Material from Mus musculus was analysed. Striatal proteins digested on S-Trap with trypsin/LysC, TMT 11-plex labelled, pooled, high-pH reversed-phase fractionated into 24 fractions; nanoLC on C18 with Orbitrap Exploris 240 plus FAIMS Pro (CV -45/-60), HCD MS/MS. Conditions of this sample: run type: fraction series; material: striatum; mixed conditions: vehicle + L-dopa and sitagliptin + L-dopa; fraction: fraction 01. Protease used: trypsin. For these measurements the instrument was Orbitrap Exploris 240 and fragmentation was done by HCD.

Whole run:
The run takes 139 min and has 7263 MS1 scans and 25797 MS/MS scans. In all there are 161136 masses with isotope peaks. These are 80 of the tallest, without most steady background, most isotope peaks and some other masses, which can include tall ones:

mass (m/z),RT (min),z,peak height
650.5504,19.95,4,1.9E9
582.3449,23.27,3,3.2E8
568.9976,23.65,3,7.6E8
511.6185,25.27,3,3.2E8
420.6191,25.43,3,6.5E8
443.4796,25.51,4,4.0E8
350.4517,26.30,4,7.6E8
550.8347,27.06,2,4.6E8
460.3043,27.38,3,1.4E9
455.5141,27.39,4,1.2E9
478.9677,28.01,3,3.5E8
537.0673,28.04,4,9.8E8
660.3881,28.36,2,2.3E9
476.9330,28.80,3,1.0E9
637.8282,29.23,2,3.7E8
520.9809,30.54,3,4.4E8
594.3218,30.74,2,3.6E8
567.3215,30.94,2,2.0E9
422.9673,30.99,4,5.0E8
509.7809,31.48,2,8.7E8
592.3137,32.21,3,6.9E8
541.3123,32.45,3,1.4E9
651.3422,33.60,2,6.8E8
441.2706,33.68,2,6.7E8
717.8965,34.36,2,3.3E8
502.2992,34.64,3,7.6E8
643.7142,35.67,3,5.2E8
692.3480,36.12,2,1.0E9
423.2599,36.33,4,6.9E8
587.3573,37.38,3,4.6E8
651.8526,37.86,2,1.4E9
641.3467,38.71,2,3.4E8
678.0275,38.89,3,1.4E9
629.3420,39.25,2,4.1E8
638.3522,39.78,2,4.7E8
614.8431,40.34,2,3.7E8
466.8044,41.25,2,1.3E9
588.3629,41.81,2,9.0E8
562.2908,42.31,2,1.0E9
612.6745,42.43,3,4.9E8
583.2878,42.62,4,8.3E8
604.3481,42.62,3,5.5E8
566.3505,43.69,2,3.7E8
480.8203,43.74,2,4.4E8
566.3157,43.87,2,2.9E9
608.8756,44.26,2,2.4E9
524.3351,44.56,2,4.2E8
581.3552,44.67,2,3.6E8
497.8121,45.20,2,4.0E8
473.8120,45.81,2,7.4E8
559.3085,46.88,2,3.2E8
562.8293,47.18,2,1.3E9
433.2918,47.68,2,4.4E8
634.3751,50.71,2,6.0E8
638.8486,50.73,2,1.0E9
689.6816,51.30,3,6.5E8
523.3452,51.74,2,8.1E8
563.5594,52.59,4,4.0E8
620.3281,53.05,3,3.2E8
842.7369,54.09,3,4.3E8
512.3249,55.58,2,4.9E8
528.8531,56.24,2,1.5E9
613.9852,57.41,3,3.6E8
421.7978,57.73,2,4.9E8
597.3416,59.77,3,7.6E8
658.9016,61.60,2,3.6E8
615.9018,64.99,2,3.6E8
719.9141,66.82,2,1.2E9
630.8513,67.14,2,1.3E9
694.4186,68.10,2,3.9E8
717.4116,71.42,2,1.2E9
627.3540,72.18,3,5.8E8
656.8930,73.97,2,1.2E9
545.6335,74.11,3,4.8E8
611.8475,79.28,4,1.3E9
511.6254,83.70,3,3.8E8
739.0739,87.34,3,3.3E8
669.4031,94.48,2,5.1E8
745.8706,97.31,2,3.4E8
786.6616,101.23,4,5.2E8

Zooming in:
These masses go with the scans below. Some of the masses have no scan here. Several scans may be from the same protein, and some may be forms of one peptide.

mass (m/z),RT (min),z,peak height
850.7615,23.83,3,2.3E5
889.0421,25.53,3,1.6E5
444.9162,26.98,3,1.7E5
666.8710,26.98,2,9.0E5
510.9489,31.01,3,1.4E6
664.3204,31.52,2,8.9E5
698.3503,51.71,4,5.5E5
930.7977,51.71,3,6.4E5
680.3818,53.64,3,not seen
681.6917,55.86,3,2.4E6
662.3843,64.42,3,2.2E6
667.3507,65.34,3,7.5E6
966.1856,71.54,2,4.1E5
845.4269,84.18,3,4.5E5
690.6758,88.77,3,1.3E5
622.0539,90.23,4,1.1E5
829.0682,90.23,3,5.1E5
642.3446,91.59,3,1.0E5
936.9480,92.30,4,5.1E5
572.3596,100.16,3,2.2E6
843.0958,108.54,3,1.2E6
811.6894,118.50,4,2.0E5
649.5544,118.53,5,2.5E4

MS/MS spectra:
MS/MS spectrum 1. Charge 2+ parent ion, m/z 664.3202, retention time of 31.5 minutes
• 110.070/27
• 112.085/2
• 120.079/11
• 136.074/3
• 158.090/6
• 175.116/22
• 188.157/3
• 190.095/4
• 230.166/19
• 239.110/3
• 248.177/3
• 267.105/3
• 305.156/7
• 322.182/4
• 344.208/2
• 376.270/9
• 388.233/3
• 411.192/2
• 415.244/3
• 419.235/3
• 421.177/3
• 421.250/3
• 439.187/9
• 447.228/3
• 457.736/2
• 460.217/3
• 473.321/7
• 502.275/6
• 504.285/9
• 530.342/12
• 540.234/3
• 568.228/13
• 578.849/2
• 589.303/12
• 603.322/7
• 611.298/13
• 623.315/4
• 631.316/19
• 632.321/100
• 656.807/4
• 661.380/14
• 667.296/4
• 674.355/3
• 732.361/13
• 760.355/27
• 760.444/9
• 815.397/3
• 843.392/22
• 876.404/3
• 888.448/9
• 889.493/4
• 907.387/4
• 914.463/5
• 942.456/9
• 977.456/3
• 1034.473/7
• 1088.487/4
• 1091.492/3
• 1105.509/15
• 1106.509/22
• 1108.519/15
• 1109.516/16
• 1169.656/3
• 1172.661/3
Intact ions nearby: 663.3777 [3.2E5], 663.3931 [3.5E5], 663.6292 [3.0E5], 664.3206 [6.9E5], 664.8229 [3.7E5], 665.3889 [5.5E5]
Peak annotations:
ion	m/z
y1 +R	175.116
y2 +F	322.182
y3 +V	421.250
b2 +(+229.16)-GT	388.233
b3 +N	502.275
b4 +E	631.316
b5 +E	760.355
b6 +M(+15.99)	907.387
y1-NH3	158.090
y2-NH3	305.156
y4-CH4SO	504.285
y7-CH4SO	876.404
y8-CH4SO	977.456
b6-CH4SO	843.392
b7-CH4SO	942.456
a4	603.322
a5	732.361
prec-CH4SO++	632.321
Imm-R-NH3	112.085
Imm-F	120.079
whole tag	230.166
Best match: (+229.16)-GTNEEM(+15.99)VFR
Estimated probability: 99%
Competing matches: none close
Protein: EGF-like repeat and discoidin I-like domain-containing protein 3 (Edil3, O35474)

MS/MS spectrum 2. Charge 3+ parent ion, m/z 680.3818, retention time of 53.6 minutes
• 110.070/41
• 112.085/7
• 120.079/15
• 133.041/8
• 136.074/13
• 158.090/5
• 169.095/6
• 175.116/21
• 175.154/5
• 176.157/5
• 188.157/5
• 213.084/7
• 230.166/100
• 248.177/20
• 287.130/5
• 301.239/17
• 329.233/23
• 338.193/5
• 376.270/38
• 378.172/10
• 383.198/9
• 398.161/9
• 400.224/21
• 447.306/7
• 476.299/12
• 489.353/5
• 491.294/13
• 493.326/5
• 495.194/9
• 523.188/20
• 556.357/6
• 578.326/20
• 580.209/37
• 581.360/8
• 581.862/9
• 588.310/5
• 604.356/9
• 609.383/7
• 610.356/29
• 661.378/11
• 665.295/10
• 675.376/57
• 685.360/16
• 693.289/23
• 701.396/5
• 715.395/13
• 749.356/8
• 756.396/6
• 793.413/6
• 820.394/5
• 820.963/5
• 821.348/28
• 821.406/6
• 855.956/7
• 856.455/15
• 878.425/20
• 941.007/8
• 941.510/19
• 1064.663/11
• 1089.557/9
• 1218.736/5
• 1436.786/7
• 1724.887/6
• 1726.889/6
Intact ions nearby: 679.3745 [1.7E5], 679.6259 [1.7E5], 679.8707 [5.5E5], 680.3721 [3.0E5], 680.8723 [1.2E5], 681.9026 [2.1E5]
Peak annotations:
ion	m/z
y1 +R	175.116
y4 +PAG	400.224
y6 +PL	610.356
y8 +PK(+229.16)	1064.663
y9++ +P	581.360
y10 +G	1218.736
y14++	855.956
b1 +(+229.16)-V	329.233
b2 +F	476.299
b3 +Q	604.356
b4 +G	661.378
b5 +C(+57.02)	821.406
b6 +G	878.425
b9++ +PPK(+229.16)	715.395
y1-NH3	158.090
y4-NH3	383.198
a1	301.239
a5	793.413
internal GPPK(+229.16)	609.383
Imm-R-NH3	112.085
Imm-F	120.079
Imm-C(cam)	133.041
whole tag	230.166
y9++ iso1	581.862
y14++ iso1	856.455
Best match: (+229.16)-VFQGC(+57.02)GPPK(+229.16)PLPAGR
Estimated probability: 99%
Competing matches: none close
Protein: Glypican-4 (Gpc4, P51655)

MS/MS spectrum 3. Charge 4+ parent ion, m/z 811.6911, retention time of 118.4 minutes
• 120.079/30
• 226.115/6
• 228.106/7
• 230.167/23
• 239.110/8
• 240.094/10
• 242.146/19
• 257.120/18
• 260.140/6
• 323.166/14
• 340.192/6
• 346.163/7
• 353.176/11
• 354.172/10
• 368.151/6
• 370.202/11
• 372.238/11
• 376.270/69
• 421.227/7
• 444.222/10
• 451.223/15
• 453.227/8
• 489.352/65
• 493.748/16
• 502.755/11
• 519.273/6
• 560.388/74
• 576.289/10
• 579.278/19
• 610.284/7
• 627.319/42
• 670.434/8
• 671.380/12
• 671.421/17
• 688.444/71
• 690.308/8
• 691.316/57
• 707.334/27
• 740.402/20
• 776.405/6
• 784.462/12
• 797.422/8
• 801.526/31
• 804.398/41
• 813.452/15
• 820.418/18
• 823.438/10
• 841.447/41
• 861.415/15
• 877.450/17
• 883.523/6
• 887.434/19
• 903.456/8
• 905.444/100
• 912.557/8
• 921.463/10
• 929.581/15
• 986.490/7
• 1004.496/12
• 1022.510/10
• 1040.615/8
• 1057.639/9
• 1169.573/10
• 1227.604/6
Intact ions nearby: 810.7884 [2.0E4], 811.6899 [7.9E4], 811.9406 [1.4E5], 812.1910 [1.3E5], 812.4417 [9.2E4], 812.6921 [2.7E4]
Peak annotations:
ion	m/z
y1 +K(+229.16)	376.270
y2 +L	489.352
y3 +A	560.388
y4 +Q	688.444
y5 +L	801.526
y6 +Q	929.581
y7 +Q	1057.639
b2 +(+229.16)-AA	372.238
b3 +M(+15.99)	519.273
b4 +G	576.289
b5 +D	691.316
b6 +L	804.398
b7 +T	905.444
b10 +PPQ	1227.604
y4-H2O	670.434
y4-NH3	671.421
y6-NH3	912.557
y7-NH3	1040.615
b5-CH4SO	627.319
b6-CH4SO	740.402
b7-CH4SO	841.447
b7-H2O	887.434
a6	776.405
a7	877.450
internal PQ	226.115
internal QL	242.146
internal QQ	257.120
internal PPQ	323.166
internal PQQ	354.172
internal QQL	370.202
internal PPQQ	451.223
internal PPQQQ	579.278
internal PQQQQ	610.284
internal PPQQQQ	707.334
Imm-F	120.079
whole tag	230.167
Best match: (+229.16)-AAM(+15.99)GDLTPPQQQQLTTFLQQLQALK(+229.16)
Estimated probability: 99%
Competing matches: none close
Protein: GRB10-interacting GYF protein 1 (Gigyf1, Q99MR1)

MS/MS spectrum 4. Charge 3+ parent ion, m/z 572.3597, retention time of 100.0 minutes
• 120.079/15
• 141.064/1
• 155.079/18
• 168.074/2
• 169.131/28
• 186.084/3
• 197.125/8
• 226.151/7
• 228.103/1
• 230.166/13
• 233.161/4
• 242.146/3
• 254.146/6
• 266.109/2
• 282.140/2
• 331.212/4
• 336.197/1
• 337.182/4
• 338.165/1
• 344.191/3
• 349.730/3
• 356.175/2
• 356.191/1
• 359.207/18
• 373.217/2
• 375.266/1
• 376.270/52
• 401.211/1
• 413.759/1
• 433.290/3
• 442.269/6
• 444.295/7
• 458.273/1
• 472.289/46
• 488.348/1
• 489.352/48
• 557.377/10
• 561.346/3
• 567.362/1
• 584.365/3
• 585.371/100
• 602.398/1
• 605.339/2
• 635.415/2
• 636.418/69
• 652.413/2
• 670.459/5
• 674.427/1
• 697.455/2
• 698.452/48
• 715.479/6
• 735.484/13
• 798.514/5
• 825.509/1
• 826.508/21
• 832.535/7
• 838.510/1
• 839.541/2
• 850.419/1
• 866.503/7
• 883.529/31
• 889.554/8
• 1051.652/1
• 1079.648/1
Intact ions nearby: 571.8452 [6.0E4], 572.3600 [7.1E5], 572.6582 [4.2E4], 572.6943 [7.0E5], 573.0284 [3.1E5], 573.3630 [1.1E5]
Peak annotations:
ion	m/z
y1 +K(+229.16)	376.270
y2 +I	489.352
y3 +F	636.418
y4 +V	735.484
y5 +P	832.535
y6 +G	889.554
b1 +(+229.16)-E	359.207
b2 +L	472.289
b3 +L	585.371
b4 +L	698.452
b5 +Q	826.508
b6 +G	883.529
b8 +PV	1079.648
b3-H2O	567.362
b6-NH3	866.503
a1	331.212
a2	444.295
a3	557.377
a4	670.459
a5	798.514
a8	1051.652
internal GP	155.079
internal PV-CO	169.131
internal QG	186.084
internal PV	197.125
internal LQ	242.146
internal GPV	254.146
internal PVF	344.191
internal GPVF	401.211
Imm-F	120.079
whole tag	230.166
Best match: (+229.16)-ELLLQGPVFIK(+229.16)
Estimated probability: 99%
Competing matches: none close
Protein: Contactin-3 (Cntn3, Q07409)

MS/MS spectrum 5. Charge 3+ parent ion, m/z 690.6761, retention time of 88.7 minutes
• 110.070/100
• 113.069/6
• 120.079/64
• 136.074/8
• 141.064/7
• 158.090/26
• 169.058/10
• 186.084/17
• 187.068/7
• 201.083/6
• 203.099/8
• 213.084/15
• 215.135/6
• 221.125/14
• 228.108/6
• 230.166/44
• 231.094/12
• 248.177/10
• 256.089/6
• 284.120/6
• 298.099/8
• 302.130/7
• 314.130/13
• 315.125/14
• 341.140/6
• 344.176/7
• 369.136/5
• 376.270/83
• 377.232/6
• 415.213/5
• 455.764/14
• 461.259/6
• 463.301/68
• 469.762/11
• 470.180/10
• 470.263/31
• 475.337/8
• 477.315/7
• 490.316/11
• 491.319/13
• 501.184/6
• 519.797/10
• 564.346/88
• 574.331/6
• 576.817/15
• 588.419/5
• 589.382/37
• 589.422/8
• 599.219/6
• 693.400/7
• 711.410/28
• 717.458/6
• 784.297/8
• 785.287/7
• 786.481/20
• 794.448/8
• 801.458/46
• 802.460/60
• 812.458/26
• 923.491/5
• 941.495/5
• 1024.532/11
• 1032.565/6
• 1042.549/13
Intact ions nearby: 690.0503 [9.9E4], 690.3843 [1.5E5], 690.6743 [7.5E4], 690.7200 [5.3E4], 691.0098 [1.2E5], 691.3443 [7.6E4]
Peak annotations:
ion	m/z
y1 +K(+229.16)	376.270
y2 +S	463.301
y3 +T	564.346
y4 +F	711.410
y5 +T	812.458
y6 +E	941.495
y7 +T	1042.549
b2 +NA	186.084
b3 +E	315.125
b5 +GE	501.184
y4-H2O	693.400
y5-H2O	794.448
y6-H2O	923.491
y7-H2O	1024.532
b2-NH3	169.058
b3-NH3	298.099
b8-H2O	784.297
b8-NH3	785.287
a2	158.090
internal EG	187.068
internal AE	201.083
internal TE-CO	203.099
internal TE-H2O	213.084
internal IT	215.135
internal TE	231.094
internal EAT-H2O	284.120
internal EAT	302.130
internal TEL	344.176
internal ATEL	415.213
Imm-F	120.079
whole tag	230.166
Best match: NAEGEATELITETFTSK(+229.16)
Estimated probability: 99%
Competing matches: none close
Protein: General transcription and DNA repair factor IIH helicase/translocase subunit XPB (Ercc3, P49135)

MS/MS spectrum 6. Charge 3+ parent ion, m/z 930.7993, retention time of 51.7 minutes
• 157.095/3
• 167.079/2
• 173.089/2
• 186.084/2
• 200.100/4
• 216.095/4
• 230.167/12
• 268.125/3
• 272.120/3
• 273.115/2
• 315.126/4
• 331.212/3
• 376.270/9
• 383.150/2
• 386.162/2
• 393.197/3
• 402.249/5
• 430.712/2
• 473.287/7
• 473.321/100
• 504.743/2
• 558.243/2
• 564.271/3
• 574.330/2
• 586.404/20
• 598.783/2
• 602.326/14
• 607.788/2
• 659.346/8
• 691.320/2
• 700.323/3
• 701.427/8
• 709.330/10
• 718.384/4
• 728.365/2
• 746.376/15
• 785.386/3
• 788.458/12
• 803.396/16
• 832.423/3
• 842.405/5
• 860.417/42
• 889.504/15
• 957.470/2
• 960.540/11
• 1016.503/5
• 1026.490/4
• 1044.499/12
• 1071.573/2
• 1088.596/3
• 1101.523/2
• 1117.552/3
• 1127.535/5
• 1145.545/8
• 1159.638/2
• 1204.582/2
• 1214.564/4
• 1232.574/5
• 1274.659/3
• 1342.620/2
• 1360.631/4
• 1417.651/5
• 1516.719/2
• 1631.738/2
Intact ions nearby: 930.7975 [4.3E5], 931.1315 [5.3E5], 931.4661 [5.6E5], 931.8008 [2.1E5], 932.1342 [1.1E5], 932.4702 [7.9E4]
Peak annotations:
ion	m/z
y1 +K(+229.16)	376.270
y2 +P	473.321
y3 +I	586.404
y4 +D	701.427
y5 +S	788.458
y6 +T	889.504
y7 +A	960.540
y8 +Q	1088.596
y9 +A	1159.638
y10 +D	1274.659
b1 +(+229.16)-T	331.212
b2 +A	402.249
b3 +A	473.287
b4 +E	602.326
b5 +G	659.346
b6 +S	746.376
b7 +G	803.396
b8 +G	860.417
b9 +P	957.470
b10 +S	1044.499
b11 +T	1145.545
b12 +S	1232.574
b13 +Q	1360.631
b14 +G	1417.651
b15 +V	1516.719
b16 +D	1631.738
y8-NH3	1071.573
b6-H2O	728.365
b7-H2O	785.386
b8-H2O	842.405
b10-H2O	1026.490
b11-H2O	1127.535
b12-H2O	1214.564
b13-H2O	1342.620
a4	574.330
a6	718.384
a8	832.423
a10	1016.503
a11	1117.552
a12	1204.582
internal GV	157.095
internal AT	173.089
internal QG	186.084
internal AQ	200.100
internal SQ	216.095
internal AAE	272.120
internal SQG	273.115
internal DAQ	315.126
internal DAQA	386.162
internal PSTSQG	558.243
whole tag	230.167
Best match: (+229.16)-TAAEGSGGPSTSQGVDAQATSDIPK(+229.16)
Estimated probability: 99%
Competing matches: none close
Protein: General transcription and DNA repair factor IIH helicase/translocase subunit XPB (Ercc3, P49135)

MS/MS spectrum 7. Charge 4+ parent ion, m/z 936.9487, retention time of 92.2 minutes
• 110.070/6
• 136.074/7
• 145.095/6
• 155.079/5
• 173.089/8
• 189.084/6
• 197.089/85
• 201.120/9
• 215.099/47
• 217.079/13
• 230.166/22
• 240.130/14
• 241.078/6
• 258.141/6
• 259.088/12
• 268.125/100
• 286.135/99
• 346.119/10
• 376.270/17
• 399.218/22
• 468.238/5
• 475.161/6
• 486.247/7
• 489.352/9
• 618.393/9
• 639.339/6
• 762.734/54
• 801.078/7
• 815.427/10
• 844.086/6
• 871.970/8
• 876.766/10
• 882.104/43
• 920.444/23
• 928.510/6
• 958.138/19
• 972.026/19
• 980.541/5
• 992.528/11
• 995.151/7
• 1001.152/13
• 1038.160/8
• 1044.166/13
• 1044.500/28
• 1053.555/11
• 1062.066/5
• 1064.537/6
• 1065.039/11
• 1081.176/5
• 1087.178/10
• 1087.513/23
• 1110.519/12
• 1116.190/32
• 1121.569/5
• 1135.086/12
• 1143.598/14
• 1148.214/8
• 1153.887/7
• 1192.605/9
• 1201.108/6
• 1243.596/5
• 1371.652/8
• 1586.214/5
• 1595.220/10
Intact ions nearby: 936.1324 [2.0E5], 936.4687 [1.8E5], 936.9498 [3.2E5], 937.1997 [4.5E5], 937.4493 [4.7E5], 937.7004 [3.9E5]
Peak annotations:
ion	m/z
y1 +K(+229.16)	376.270
y2 +L	489.352
y3 +E	618.393
y7	992.528
y8 +E	1121.569
y9++ +R	639.339
y15++	980.541
y16++ +Y	1062.066
y17++ +Y	1143.598
y17+++	762.734
y18++ +D	1201.108
y18+++	801.078
y19+++ +E	844.086
y20+++ +N	882.104
y21+++ +D	920.444
y22+++ +L	958.138
y23+++ +E	1001.152
y24+++ +E	1044.166
y25+++ +E	1087.178
y26+++ +S	1116.190
y27+++ +L	1153.887
b2 +(+42.01)-AT	215.099
b3 +A	286.135
b4 +L	399.218
b5 +S	486.247
y12-NH3++	815.427
y13-NH3++	871.970
y14-NH3++	928.510
y15-NH3++	972.026
y16-NH3++	1053.555
y17-NH3++	1135.086
y18-NH3++	1192.605
y21-NH3++	1371.652
b2-H2O	197.089
b3-H2O	268.125
b5-H2O	468.238
a3	258.141
internal TA-CO	145.095
internal TA-H2O	155.079
internal TA	173.089
internal SE-CO	189.084
internal LS	201.120
internal SE	217.079
internal EE-H2O	241.078
internal EE	259.088
internal SEE	346.119
internal SEEE	475.161
Imm-Y	136.074
whole tag	230.166
y24+++ iso1	1044.500
y25+++ iso1	1087.513
Best match: (+42.01)-ATALSEEELDNEDYYSLLNVRREASSEELK(+229.16)
Estimated probability: 99%
Competing matches: none close
Protein: DnaJ homolog subfamily C member 11 (Dnajc11, Q5U458)

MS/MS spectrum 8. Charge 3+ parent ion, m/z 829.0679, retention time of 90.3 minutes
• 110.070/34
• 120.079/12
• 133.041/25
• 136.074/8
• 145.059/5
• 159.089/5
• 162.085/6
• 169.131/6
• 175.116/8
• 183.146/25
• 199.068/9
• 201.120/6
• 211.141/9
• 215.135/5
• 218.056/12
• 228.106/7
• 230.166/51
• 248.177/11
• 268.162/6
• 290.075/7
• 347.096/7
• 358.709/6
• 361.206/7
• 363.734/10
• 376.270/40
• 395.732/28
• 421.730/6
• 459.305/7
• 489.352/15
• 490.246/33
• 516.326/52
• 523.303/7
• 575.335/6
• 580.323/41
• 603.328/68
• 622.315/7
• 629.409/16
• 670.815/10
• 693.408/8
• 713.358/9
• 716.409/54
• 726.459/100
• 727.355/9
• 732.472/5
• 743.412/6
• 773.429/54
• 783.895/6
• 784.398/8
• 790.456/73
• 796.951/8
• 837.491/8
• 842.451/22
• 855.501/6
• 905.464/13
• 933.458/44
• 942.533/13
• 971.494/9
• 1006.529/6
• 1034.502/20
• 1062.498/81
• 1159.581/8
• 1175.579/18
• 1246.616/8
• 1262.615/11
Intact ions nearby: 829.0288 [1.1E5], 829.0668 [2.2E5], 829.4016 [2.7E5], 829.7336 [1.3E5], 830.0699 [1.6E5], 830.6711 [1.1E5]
Peak annotations:
ion	m/z
y1 +K(+229.16)	376.270
y2 +M(+15.99)	523.303
y3 +G	580.323
y4 +L	693.408
y5 +P	790.456
y5++	395.732
y7 +SE	1006.529
b1 +(+229.16)-M	361.206
b2 +E	490.246
b3 +L	603.328
b4 +L	716.409
b5 +G	773.429
b6 +C(+57.02)	933.458
b7 +E	1062.498
b8 +L	1175.579
b9 +S	1262.615
y2-CH4SO	459.305
y3-CH4SO	516.326
y4-CH4SO	629.409
y5-CH4SO	726.459
y5-CH4SO++	363.734
y6-CH4SO	855.501
y7-CH4SO	942.533
y9-CH4SO	1159.581
y10-CH4SO	1246.616
a3	575.335
a6	905.464
a7	1034.502
internal SG	145.059
internal PL-CO	183.146
internal LS	201.120
internal PL	211.141
internal GC(+57.02)	218.056
internal PLG	268.162
internal C(+57.02)E	290.075
internal GC(+57.02)E	347.096
Imm-C(cam)	133.041
whole tag	230.166
Best match: (+229.16)-MELLGC(+57.02)ELSGC(+57.02)SEPLGM(+15.99)K(+229.16)
Estimated probability: 99%
Competing matches: none close
Protein: EGF-like repeat and discoidin I-like domain-containing protein 3 (Edil3, O35474)

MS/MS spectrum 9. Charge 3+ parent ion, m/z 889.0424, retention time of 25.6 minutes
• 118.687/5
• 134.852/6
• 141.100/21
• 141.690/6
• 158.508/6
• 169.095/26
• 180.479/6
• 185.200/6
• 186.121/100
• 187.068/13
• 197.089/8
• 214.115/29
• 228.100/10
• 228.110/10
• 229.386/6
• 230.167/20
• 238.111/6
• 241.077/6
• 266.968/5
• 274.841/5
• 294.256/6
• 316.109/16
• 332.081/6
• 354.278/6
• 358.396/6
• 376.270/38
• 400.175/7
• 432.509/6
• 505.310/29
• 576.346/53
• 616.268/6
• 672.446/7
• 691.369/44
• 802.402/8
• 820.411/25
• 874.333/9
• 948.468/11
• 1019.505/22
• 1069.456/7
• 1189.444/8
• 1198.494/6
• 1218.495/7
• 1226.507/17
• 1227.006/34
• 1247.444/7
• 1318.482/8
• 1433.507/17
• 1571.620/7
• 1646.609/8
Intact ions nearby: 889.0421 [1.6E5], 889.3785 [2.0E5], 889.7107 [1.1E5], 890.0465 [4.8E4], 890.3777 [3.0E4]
Peak annotations:
ion	m/z
y1 +K(+229.16)	376.270
y2 +E	505.310
y3 +A	576.346
y4 +D	691.369
y5 +E	820.411
y6 +Q	948.468
y7 +A	1019.505
y20++	1226.507
b2 +NV	214.115
b4 +GE	400.175
b15	1646.609
y5-H2O	802.402
b2-NH3	197.089
a2	186.121
internal GE	187.068
internal GEE	316.109
whole tag	230.167
y20++ iso1	1227.006
Best match: NVGEEEDEERGSAEDAQEDAEK(+229.16)
Estimated probability: 90%
Competing matches: none close
Protein: Protein CLEC16A (Clec16a, Q80U30)

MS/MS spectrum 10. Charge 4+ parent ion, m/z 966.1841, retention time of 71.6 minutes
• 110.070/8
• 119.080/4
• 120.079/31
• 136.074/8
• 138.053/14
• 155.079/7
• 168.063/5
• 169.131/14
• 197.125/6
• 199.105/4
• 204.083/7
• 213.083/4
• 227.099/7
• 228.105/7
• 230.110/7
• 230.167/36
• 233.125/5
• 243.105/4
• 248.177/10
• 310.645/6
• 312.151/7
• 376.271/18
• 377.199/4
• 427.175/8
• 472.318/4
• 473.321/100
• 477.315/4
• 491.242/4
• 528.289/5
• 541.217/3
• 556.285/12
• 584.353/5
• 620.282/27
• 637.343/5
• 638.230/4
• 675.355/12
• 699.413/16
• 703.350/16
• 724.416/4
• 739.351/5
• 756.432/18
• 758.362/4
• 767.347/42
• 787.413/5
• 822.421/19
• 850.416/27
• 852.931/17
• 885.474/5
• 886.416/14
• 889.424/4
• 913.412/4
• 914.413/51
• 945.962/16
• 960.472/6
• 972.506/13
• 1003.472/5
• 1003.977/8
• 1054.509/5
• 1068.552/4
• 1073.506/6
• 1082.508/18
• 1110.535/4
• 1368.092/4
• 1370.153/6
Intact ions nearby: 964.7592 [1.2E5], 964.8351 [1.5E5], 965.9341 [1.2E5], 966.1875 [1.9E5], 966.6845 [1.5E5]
Peak annotations:
ion	m/z
y1 +K(+229.16)	376.271
y2 +P	473.321
y4 +PE	699.413
y5 +G	756.432
y6 +E	885.474
y7 +S	972.506
y10++ +K(+229.16)ED	787.413
y11++ +M	852.931
y13++ +AD	945.962
y14++ +D	1003.472
y16++ +GT	1082.508
b1 +(+229.16)-M(+15.99)	377.199
b2 +N	491.242
b3 +E	620.282
b4 +F	767.347
b5 +F	914.413
b7 +PV	1110.535
y3-H2O	584.353
y16-H2O++	1073.506
b3-CH4SO	556.285
b4-CH4SO	703.350
b5-CH4SO	850.416
a4	739.351
a5	886.416
internal GP	155.079
internal PV-CO	169.131
internal PV	197.125
internal PE-CO	199.105
internal PE	227.099
internal PVD	312.151
internal PVDD	427.175
internal PVDDN	541.217
internal ADMK(+229.16)	675.355
Imm-F	120.079
whole tag	230.167
y14++ iso1	1003.977
Best match: (+229.16)-M(+15.99)NEFFPVDDNNEGTDADMK(+229.16)EDSEGPEPK(+229.16) via the M+1 peak
Estimated probability: 70%
Competing matches: (+229.16)-M(+15.99)NEFFPVDDN(+0.98)NEGTDADMK(+229.16)EDSEGPEPK(+229.16), probability 15%; (+229.16)-M(+15.99)NEFFPVDDNN(+0.98)EGTDADMK(+229.16)EDSEGPEPK(+229.16), probability 15%
Either deamidation, or the instrument picked a heavier isotope.
Protein: ADP-ribose glycohydrolase MACROD2 (Macrod2, Q3UYG8)

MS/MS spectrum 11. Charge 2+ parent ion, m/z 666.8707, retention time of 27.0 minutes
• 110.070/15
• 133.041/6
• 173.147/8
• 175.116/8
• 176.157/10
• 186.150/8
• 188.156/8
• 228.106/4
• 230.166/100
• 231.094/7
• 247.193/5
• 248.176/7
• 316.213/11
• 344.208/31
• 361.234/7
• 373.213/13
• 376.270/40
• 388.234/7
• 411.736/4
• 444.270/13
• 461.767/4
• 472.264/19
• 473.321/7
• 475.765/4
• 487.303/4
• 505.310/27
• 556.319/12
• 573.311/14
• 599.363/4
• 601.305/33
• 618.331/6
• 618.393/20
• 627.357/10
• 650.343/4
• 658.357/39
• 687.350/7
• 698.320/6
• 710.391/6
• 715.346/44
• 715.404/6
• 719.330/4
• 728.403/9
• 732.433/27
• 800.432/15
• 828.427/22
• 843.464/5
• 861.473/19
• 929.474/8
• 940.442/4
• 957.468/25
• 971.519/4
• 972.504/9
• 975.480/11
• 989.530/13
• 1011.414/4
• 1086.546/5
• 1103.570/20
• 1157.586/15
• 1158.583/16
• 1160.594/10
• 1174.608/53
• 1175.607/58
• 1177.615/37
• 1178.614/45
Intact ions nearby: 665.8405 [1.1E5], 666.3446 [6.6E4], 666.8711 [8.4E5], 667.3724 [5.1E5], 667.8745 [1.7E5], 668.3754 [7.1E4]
Peak annotations:
ion	m/z
y1 +K(+229.16)	376.270
y2 +E	505.310
y3 +L	618.393
y4 +N	732.433
y5 +E	861.473
y6 +Q	989.530
b1 +(+229.16)-N	344.208
b2 +Q	472.264
b3 +E	601.305
b4 +N	715.346
b5 +L	828.427
b6 +E	957.468
y2-H2O	487.303
y4-NH3	715.404
y5-H2O	843.464
y6-H2O	971.519
y6-NH3	972.504
b4-NH3	698.320
b6-NH3	940.442
a1	316.213
a2	444.270
a3	573.311
a4	687.350
a5	800.432
a6	929.474
prec-NH3++	658.357
whole tag	230.166
Best match: (+229.16)-NQENLEK(+229.16)
Estimated probability: 99%
Competing matches: none close
Protein: Uncharacterized protein C1orf21 homolog (Q8K207)
Probable second peptide in the scan: (+229.16)-SAPAATVC(+57.02)PEHC(+57.02)DPTR (3+), giving y1 175.116, y3 373.213, b2 388.234, b4 556.319, b5 627.357, b6 728.403, y8 1011.414

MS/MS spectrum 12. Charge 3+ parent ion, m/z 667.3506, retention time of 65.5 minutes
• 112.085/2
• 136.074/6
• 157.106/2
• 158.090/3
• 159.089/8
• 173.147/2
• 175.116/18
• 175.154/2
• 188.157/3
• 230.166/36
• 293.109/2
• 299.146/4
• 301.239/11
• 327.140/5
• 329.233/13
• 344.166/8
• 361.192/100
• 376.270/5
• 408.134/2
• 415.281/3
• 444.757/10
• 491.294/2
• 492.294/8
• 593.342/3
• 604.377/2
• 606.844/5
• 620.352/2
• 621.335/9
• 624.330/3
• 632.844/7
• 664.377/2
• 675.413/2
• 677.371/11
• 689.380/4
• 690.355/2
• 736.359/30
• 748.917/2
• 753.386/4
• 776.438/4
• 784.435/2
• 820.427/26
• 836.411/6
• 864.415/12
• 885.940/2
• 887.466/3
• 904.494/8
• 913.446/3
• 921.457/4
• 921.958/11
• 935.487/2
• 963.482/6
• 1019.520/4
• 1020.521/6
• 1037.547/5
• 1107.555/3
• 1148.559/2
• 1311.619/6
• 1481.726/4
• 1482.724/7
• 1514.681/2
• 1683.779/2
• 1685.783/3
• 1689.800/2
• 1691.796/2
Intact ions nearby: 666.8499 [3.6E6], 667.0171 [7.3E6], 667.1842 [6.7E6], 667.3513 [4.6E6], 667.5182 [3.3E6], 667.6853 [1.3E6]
Peak annotations:
ion	m/z
y1 +R	175.116
y2 +W	361.192
y6	1037.547
y8++ +QV	632.844
y9++ +D	690.355
y11++ +YE	836.411
b1 +(+229.16)-V	329.233
b2 +Y	492.294
b3 +E	621.335
b4 +D	736.359
b5 +Q	864.415
b6 +V	963.482
b8++ +GK(+229.16)	689.380
b10++ +FD	820.427
y1-H2O	157.106
y1-NH3	158.090
y2-NH3	344.166
y8-NH3++	624.330
a1	301.239
a3	593.342
a6	935.487
internal YE	293.109
internal YED	408.134
internal GK(+229.16)	415.281
internal K(+229.16)FD	620.352
internal GK(+229.16)FD	677.371
Imm-R-NH3	112.085
Imm-Y	136.074
Imm-W	159.089
whole tag	230.166
Best match: (+229.16)-VYEDQVGK(+229.16)FDWR
Estimated probability: 99%
Competing matches: none close
Protein: ER membrane protein complex subunit 1 (Emc1, Q8C7X2)

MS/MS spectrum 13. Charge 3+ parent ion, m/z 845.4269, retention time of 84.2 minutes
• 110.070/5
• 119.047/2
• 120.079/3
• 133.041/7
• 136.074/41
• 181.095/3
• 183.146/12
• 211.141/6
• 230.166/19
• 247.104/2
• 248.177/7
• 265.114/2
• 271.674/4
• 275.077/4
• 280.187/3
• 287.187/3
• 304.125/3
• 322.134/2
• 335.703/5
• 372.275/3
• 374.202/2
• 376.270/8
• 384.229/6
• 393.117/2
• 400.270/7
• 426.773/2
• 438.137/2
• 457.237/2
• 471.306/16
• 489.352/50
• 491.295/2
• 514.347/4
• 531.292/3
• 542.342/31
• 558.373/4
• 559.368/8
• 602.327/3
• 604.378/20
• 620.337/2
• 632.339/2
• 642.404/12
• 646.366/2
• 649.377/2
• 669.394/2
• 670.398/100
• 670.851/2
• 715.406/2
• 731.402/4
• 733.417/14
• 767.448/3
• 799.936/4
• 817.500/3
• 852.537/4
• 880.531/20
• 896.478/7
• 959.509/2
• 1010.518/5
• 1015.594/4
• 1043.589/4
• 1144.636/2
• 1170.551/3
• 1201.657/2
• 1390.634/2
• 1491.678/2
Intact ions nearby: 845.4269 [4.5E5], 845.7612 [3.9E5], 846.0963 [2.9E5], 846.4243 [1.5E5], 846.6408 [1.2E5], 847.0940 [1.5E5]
Peak annotations:
ion	m/z
y2 +K(+229.16)I	489.352
y3 +N(+0.98)	604.378
y4 +E	733.417
y5 +Y	896.478
y6 +N	1010.518
y7 +C(+57.02)	1170.551
y9 +GY	1390.634
y10 +T	1491.678
b1 +(+229.16)-G	287.187
b2 +I	400.270
b3 +A	471.306
b4 +A	542.342
b5 +Q	670.398
b6 +P	767.448
b7 +L	880.531
b8 +Y	1043.589
b9 +T	1144.636
b10 +G	1201.657
y4-H2O	715.406
a2	372.275
a4	514.347
a5	642.404
a7	852.537
a8	1015.594
internal PL-CO	183.146
internal PL	211.141
internal YT-H2O	247.104
internal YT	265.114
internal C(+57.02)N	275.077
internal YTG-H2O	304.125
internal YTG	322.134
internal PLY	374.202
internal YC(+57.02)N	438.137
internal EN(+0.98)K(+229.16)	602.327
Imm-C(cam)	133.041
Imm-Y	136.074
whole tag	230.166
Best match: (+229.16)-GIAAQPLYTGYC(+57.02)NYEN(+0.98)K(+229.16)I
Estimated probability: 99%
Competing matches: none close
Protein: Beta-hexosaminidase subunit beta (Hexb, P20060)

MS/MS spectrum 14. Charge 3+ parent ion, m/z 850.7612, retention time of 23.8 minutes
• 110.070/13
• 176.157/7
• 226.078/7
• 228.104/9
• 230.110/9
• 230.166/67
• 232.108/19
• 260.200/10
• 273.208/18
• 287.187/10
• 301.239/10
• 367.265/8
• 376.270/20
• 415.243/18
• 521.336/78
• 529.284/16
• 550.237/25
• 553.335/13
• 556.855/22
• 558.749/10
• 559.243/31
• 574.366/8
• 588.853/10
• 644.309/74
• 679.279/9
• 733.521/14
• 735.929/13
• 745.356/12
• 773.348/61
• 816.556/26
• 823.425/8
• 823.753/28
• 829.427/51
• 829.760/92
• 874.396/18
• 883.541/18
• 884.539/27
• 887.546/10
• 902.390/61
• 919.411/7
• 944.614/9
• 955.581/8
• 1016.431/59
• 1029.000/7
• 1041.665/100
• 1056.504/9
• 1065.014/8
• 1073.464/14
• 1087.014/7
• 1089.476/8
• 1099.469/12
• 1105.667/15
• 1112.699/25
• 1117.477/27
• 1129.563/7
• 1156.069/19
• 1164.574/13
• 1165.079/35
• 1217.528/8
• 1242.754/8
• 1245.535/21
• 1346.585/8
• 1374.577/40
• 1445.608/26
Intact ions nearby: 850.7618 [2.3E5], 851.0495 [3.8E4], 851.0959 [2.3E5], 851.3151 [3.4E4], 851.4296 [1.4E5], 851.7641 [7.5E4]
Peak annotations:
ion	m/z
y1 +K(+229.16)	376.270
y2 +K(+229.16)	733.521
y2++	367.265
y5 +PQM(+15.99)	1105.667
y5++	553.335
y6++ +A	588.853
b1 +(+229.16)-G	287.187
b2 +Q	415.243
b3 +N	529.284
b4 +D	644.309
b5 +E	773.348
b6 +E	902.390
b7 +N	1016.431
b8 +T	1117.477
b9 +Q	1245.535
b10 +E	1374.577
b11 +A	1445.608
y3-CH4SO	816.556
y4-CH4SO	944.614
y5-CH4SO	1041.665
y5-CH4SO++	521.336
y6-CH4SO	1112.699
y6-CH4SO++	556.855
b8-H2O	1099.469
a5	745.356
a6	874.396
a8	1089.476
a10	1346.585
prec-CH4SO+++	829.427
whole tag	230.166
prec-CH4SO+++ iso1	829.760
Best match: (+229.16)-GQNDEENTQEAPQM(+15.99)K(+229.16)K(+229.16)
Estimated probability: 99%
Competing matches: none close
Protein: ADP-ribose glycohydrolase MACROD2 (Macrod2, Q3UYG8)

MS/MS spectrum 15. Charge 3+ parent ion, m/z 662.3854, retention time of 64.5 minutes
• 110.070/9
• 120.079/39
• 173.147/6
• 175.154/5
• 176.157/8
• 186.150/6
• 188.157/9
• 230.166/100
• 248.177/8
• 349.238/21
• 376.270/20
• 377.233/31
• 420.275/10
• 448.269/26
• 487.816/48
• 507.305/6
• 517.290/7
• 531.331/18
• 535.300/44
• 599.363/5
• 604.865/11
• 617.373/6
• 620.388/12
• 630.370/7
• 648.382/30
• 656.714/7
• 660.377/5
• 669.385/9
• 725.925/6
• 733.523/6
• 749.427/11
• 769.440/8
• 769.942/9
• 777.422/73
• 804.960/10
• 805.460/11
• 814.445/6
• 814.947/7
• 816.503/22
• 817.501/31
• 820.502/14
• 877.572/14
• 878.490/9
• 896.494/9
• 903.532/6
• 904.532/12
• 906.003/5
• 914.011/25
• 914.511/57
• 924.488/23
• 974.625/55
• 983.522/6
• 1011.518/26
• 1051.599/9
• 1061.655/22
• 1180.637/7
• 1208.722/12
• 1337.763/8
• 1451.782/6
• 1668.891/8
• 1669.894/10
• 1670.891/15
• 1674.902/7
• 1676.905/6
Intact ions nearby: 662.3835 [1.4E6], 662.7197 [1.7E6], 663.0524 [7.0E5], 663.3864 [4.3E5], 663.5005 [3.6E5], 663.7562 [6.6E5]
Peak annotations:
ion	m/z
y1 +K(+229.16)	376.270
y2 +K(+229.16)	733.523
y4 +GS	877.572
y5 +P	974.625
y5++	487.816
y6 +S	1061.655
y6++	531.331
y7 +F	1208.722
y7++	604.865
y8 +E	1337.763
y8++	669.385
y9++ +L	725.925
y10++ +S	769.440
y11++ +A	804.960
b1 +(+229.16)-F	377.233
b2 +A	448.269
b3 +S	535.300
b4 +L	648.382
b5 +E	777.422
b6 +F	924.488
b7 +S	1011.518
y8-H2O++	660.377
b3-H2O	517.290
b4-H2O	630.370
a1	349.238
a2	420.275
a3	507.305
a4	620.388
a5	749.427
a6	896.494
a7	983.522
prec-NH3+++	656.714
internal PGSK(+229.16)	599.363
Imm-F	120.079
whole tag	230.166
y10++ iso1	769.942
y11++ iso1	805.460
Best match: (+229.16)-FASLEFSPGSK(+229.16)K(+229.16)
Estimated probability: 99%
Competing matches: none close
Protein: ER membrane protein complex subunit 1 (Emc1, Q8C7X2)

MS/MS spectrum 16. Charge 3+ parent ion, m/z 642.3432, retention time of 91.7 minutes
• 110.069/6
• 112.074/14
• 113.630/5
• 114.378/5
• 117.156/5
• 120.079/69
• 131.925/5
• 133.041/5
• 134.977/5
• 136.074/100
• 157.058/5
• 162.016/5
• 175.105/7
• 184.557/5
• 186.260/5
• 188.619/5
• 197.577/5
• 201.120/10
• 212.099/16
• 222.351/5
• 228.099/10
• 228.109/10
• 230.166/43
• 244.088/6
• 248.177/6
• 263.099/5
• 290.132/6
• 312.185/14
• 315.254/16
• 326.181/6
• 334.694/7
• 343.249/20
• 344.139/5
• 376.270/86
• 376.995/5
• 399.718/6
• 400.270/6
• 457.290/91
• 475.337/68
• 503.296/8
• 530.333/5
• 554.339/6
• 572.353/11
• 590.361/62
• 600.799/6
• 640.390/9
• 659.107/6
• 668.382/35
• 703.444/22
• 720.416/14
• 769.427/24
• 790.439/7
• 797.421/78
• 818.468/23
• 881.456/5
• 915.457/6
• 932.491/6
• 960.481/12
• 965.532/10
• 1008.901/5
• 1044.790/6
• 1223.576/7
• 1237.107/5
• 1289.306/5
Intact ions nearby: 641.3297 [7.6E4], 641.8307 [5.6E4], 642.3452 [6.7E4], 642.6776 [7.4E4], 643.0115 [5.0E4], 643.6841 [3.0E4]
Peak annotations:
ion	m/z
y1 +K(+229.16)	376.270
y2 +V	475.337
y3 +D	590.361
y4 +L	703.444
y5 +D	818.468
y6 +F	965.532
b1 +(+229.16)-I	343.249
b2 +N	457.290
b3 +P	554.339
b4 +N	668.382
b5 +E	797.421
b6 +Y	960.481
y3-H2O	572.353
a1	315.254
a4	640.390
a5	769.427
a6	932.491
internal NP	212.099
internal NE	244.088
internal FD	263.099
internal DLD	344.139
Imm-F	120.079
Imm-Y	136.074
whole tag	230.166
Best match: (+229.16)-INPNEYFDLDVK(+229.16)
Estimated probability: 99%
Competing matches: none close
Protein: Protocadherin alpha 5 (Pcdha5, Q91Y15)

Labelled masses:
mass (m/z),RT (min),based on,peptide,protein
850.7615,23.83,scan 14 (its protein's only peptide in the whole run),(+229.16)-GQNDEENTQEAPQM(+15.99)K(+229.16)K(+229.16),Macrod2 (rests on one peptide)
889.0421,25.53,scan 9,NVGEEEDEERGSAEDAQEDAEK(+229.16),Clec16a
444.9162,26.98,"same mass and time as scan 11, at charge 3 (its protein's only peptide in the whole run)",(+229.16)-NQENLEK(+229.16),Uncharacterized protein C1orf21 homolog (Q8K207) (rests on one peptide)
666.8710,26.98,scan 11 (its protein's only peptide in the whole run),(+229.16)-NQENLEK(+229.16),Uncharacterized protein C1orf21 homolog (Q8K207) (rests on one peptide)
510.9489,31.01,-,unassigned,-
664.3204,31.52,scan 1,(+229.16)-GTNEEM(+15.99)VFR,Edil3
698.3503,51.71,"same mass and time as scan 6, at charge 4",(+229.16)-TAAEGSGGPSTSQGVDAQATSDIPK(+229.16),Ercc3
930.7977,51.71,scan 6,(+229.16)-TAAEGSGGPSTSQGVDAQATSDIPK(+229.16),Ercc3
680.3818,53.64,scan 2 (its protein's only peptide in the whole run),(+229.16)-VFQGC(+57.02)GPPK(+229.16)PLPAGR,Gpc4 (rests on one peptide)
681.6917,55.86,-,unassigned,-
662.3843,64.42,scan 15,(+229.16)-FASLEFSPGSK(+229.16)K(+229.16),Emc1
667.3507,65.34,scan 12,(+229.16)-VYEDQVGK(+229.16)FDWR,Emc1
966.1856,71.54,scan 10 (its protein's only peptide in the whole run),(+229.16)-M(+15.99)NEFFPVDDNNEGTDADMK(+229.16)EDSEGPEPK(+229.16) via the M+1 peak (uncertain),Macrod2 (rests on one peptide)
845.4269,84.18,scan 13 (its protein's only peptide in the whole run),(+229.16)-GIAAQPLYTGYC(+57.02)NYEN(+0.98)K(+229.16)I,Hexb (rests on one peptide)
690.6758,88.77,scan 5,NAEGEATELITETFTSK(+229.16),Ercc3
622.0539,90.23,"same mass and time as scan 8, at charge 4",(+229.16)-MELLGC(+57.02)ELSGC(+57.02)SEPLGM(+15.99)K(+229.16),Edil3
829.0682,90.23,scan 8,(+229.16)-MELLGC(+57.02)ELSGC(+57.02)SEPLGM(+15.99)K(+229.16),Edil3
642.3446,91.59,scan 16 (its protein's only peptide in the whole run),(+229.16)-INPNEYFDLDVK(+229.16),Pcdha5 (rests on one peptide)
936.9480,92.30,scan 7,(+42.01)-ATALSEEELDNEDYYSLLNVRREASSEELK(+229.16),Dnajc11
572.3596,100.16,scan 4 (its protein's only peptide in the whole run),(+229.16)-ELLLQGPVFIK(+229.16),Cntn3 (rests on one peptide)
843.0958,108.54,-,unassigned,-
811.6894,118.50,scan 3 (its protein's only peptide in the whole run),(+229.16)-AAM(+15.99)GDLTPPQQQQLTTFLQQLQALK(+229.16),Gigyf1 (rests on one peptide)
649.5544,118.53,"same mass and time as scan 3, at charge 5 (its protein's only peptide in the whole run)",(+229.16)-AAM(+15.99)GDLTPPQQQQLTTFLQQLQALK(+229.16),Gigyf1 (rests on one peptide)

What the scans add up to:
- Scans 1 and 8: 2 peptides of EGF-like repeat and discoidin I-like domain-containing protein 3 (Edil3, O35474). These scans cover residues 264-272 and 309-326 of its 480 residues.
- Scans 5 and 6: 2 peptides of General transcription and DNA repair factor IIH helicase/translocase subunit XPB (Ercc3, P49135). These scans cover residues 201-217 and 223-247 of its 783 residues.
- Scans 10 and 14: 2 peptides of ADP-ribose glycohydrolase MACROD2 (Macrod2, Q3UYG8). These scans cover residues 51-66 and 236-263 of its 475 residues.
- Scans 12 and 15: 2 peptides of ER membrane protein complex subunit 1 (Emc1, Q8C7X2). These scans cover residues 23-34 and 43-54 of its 997 residues.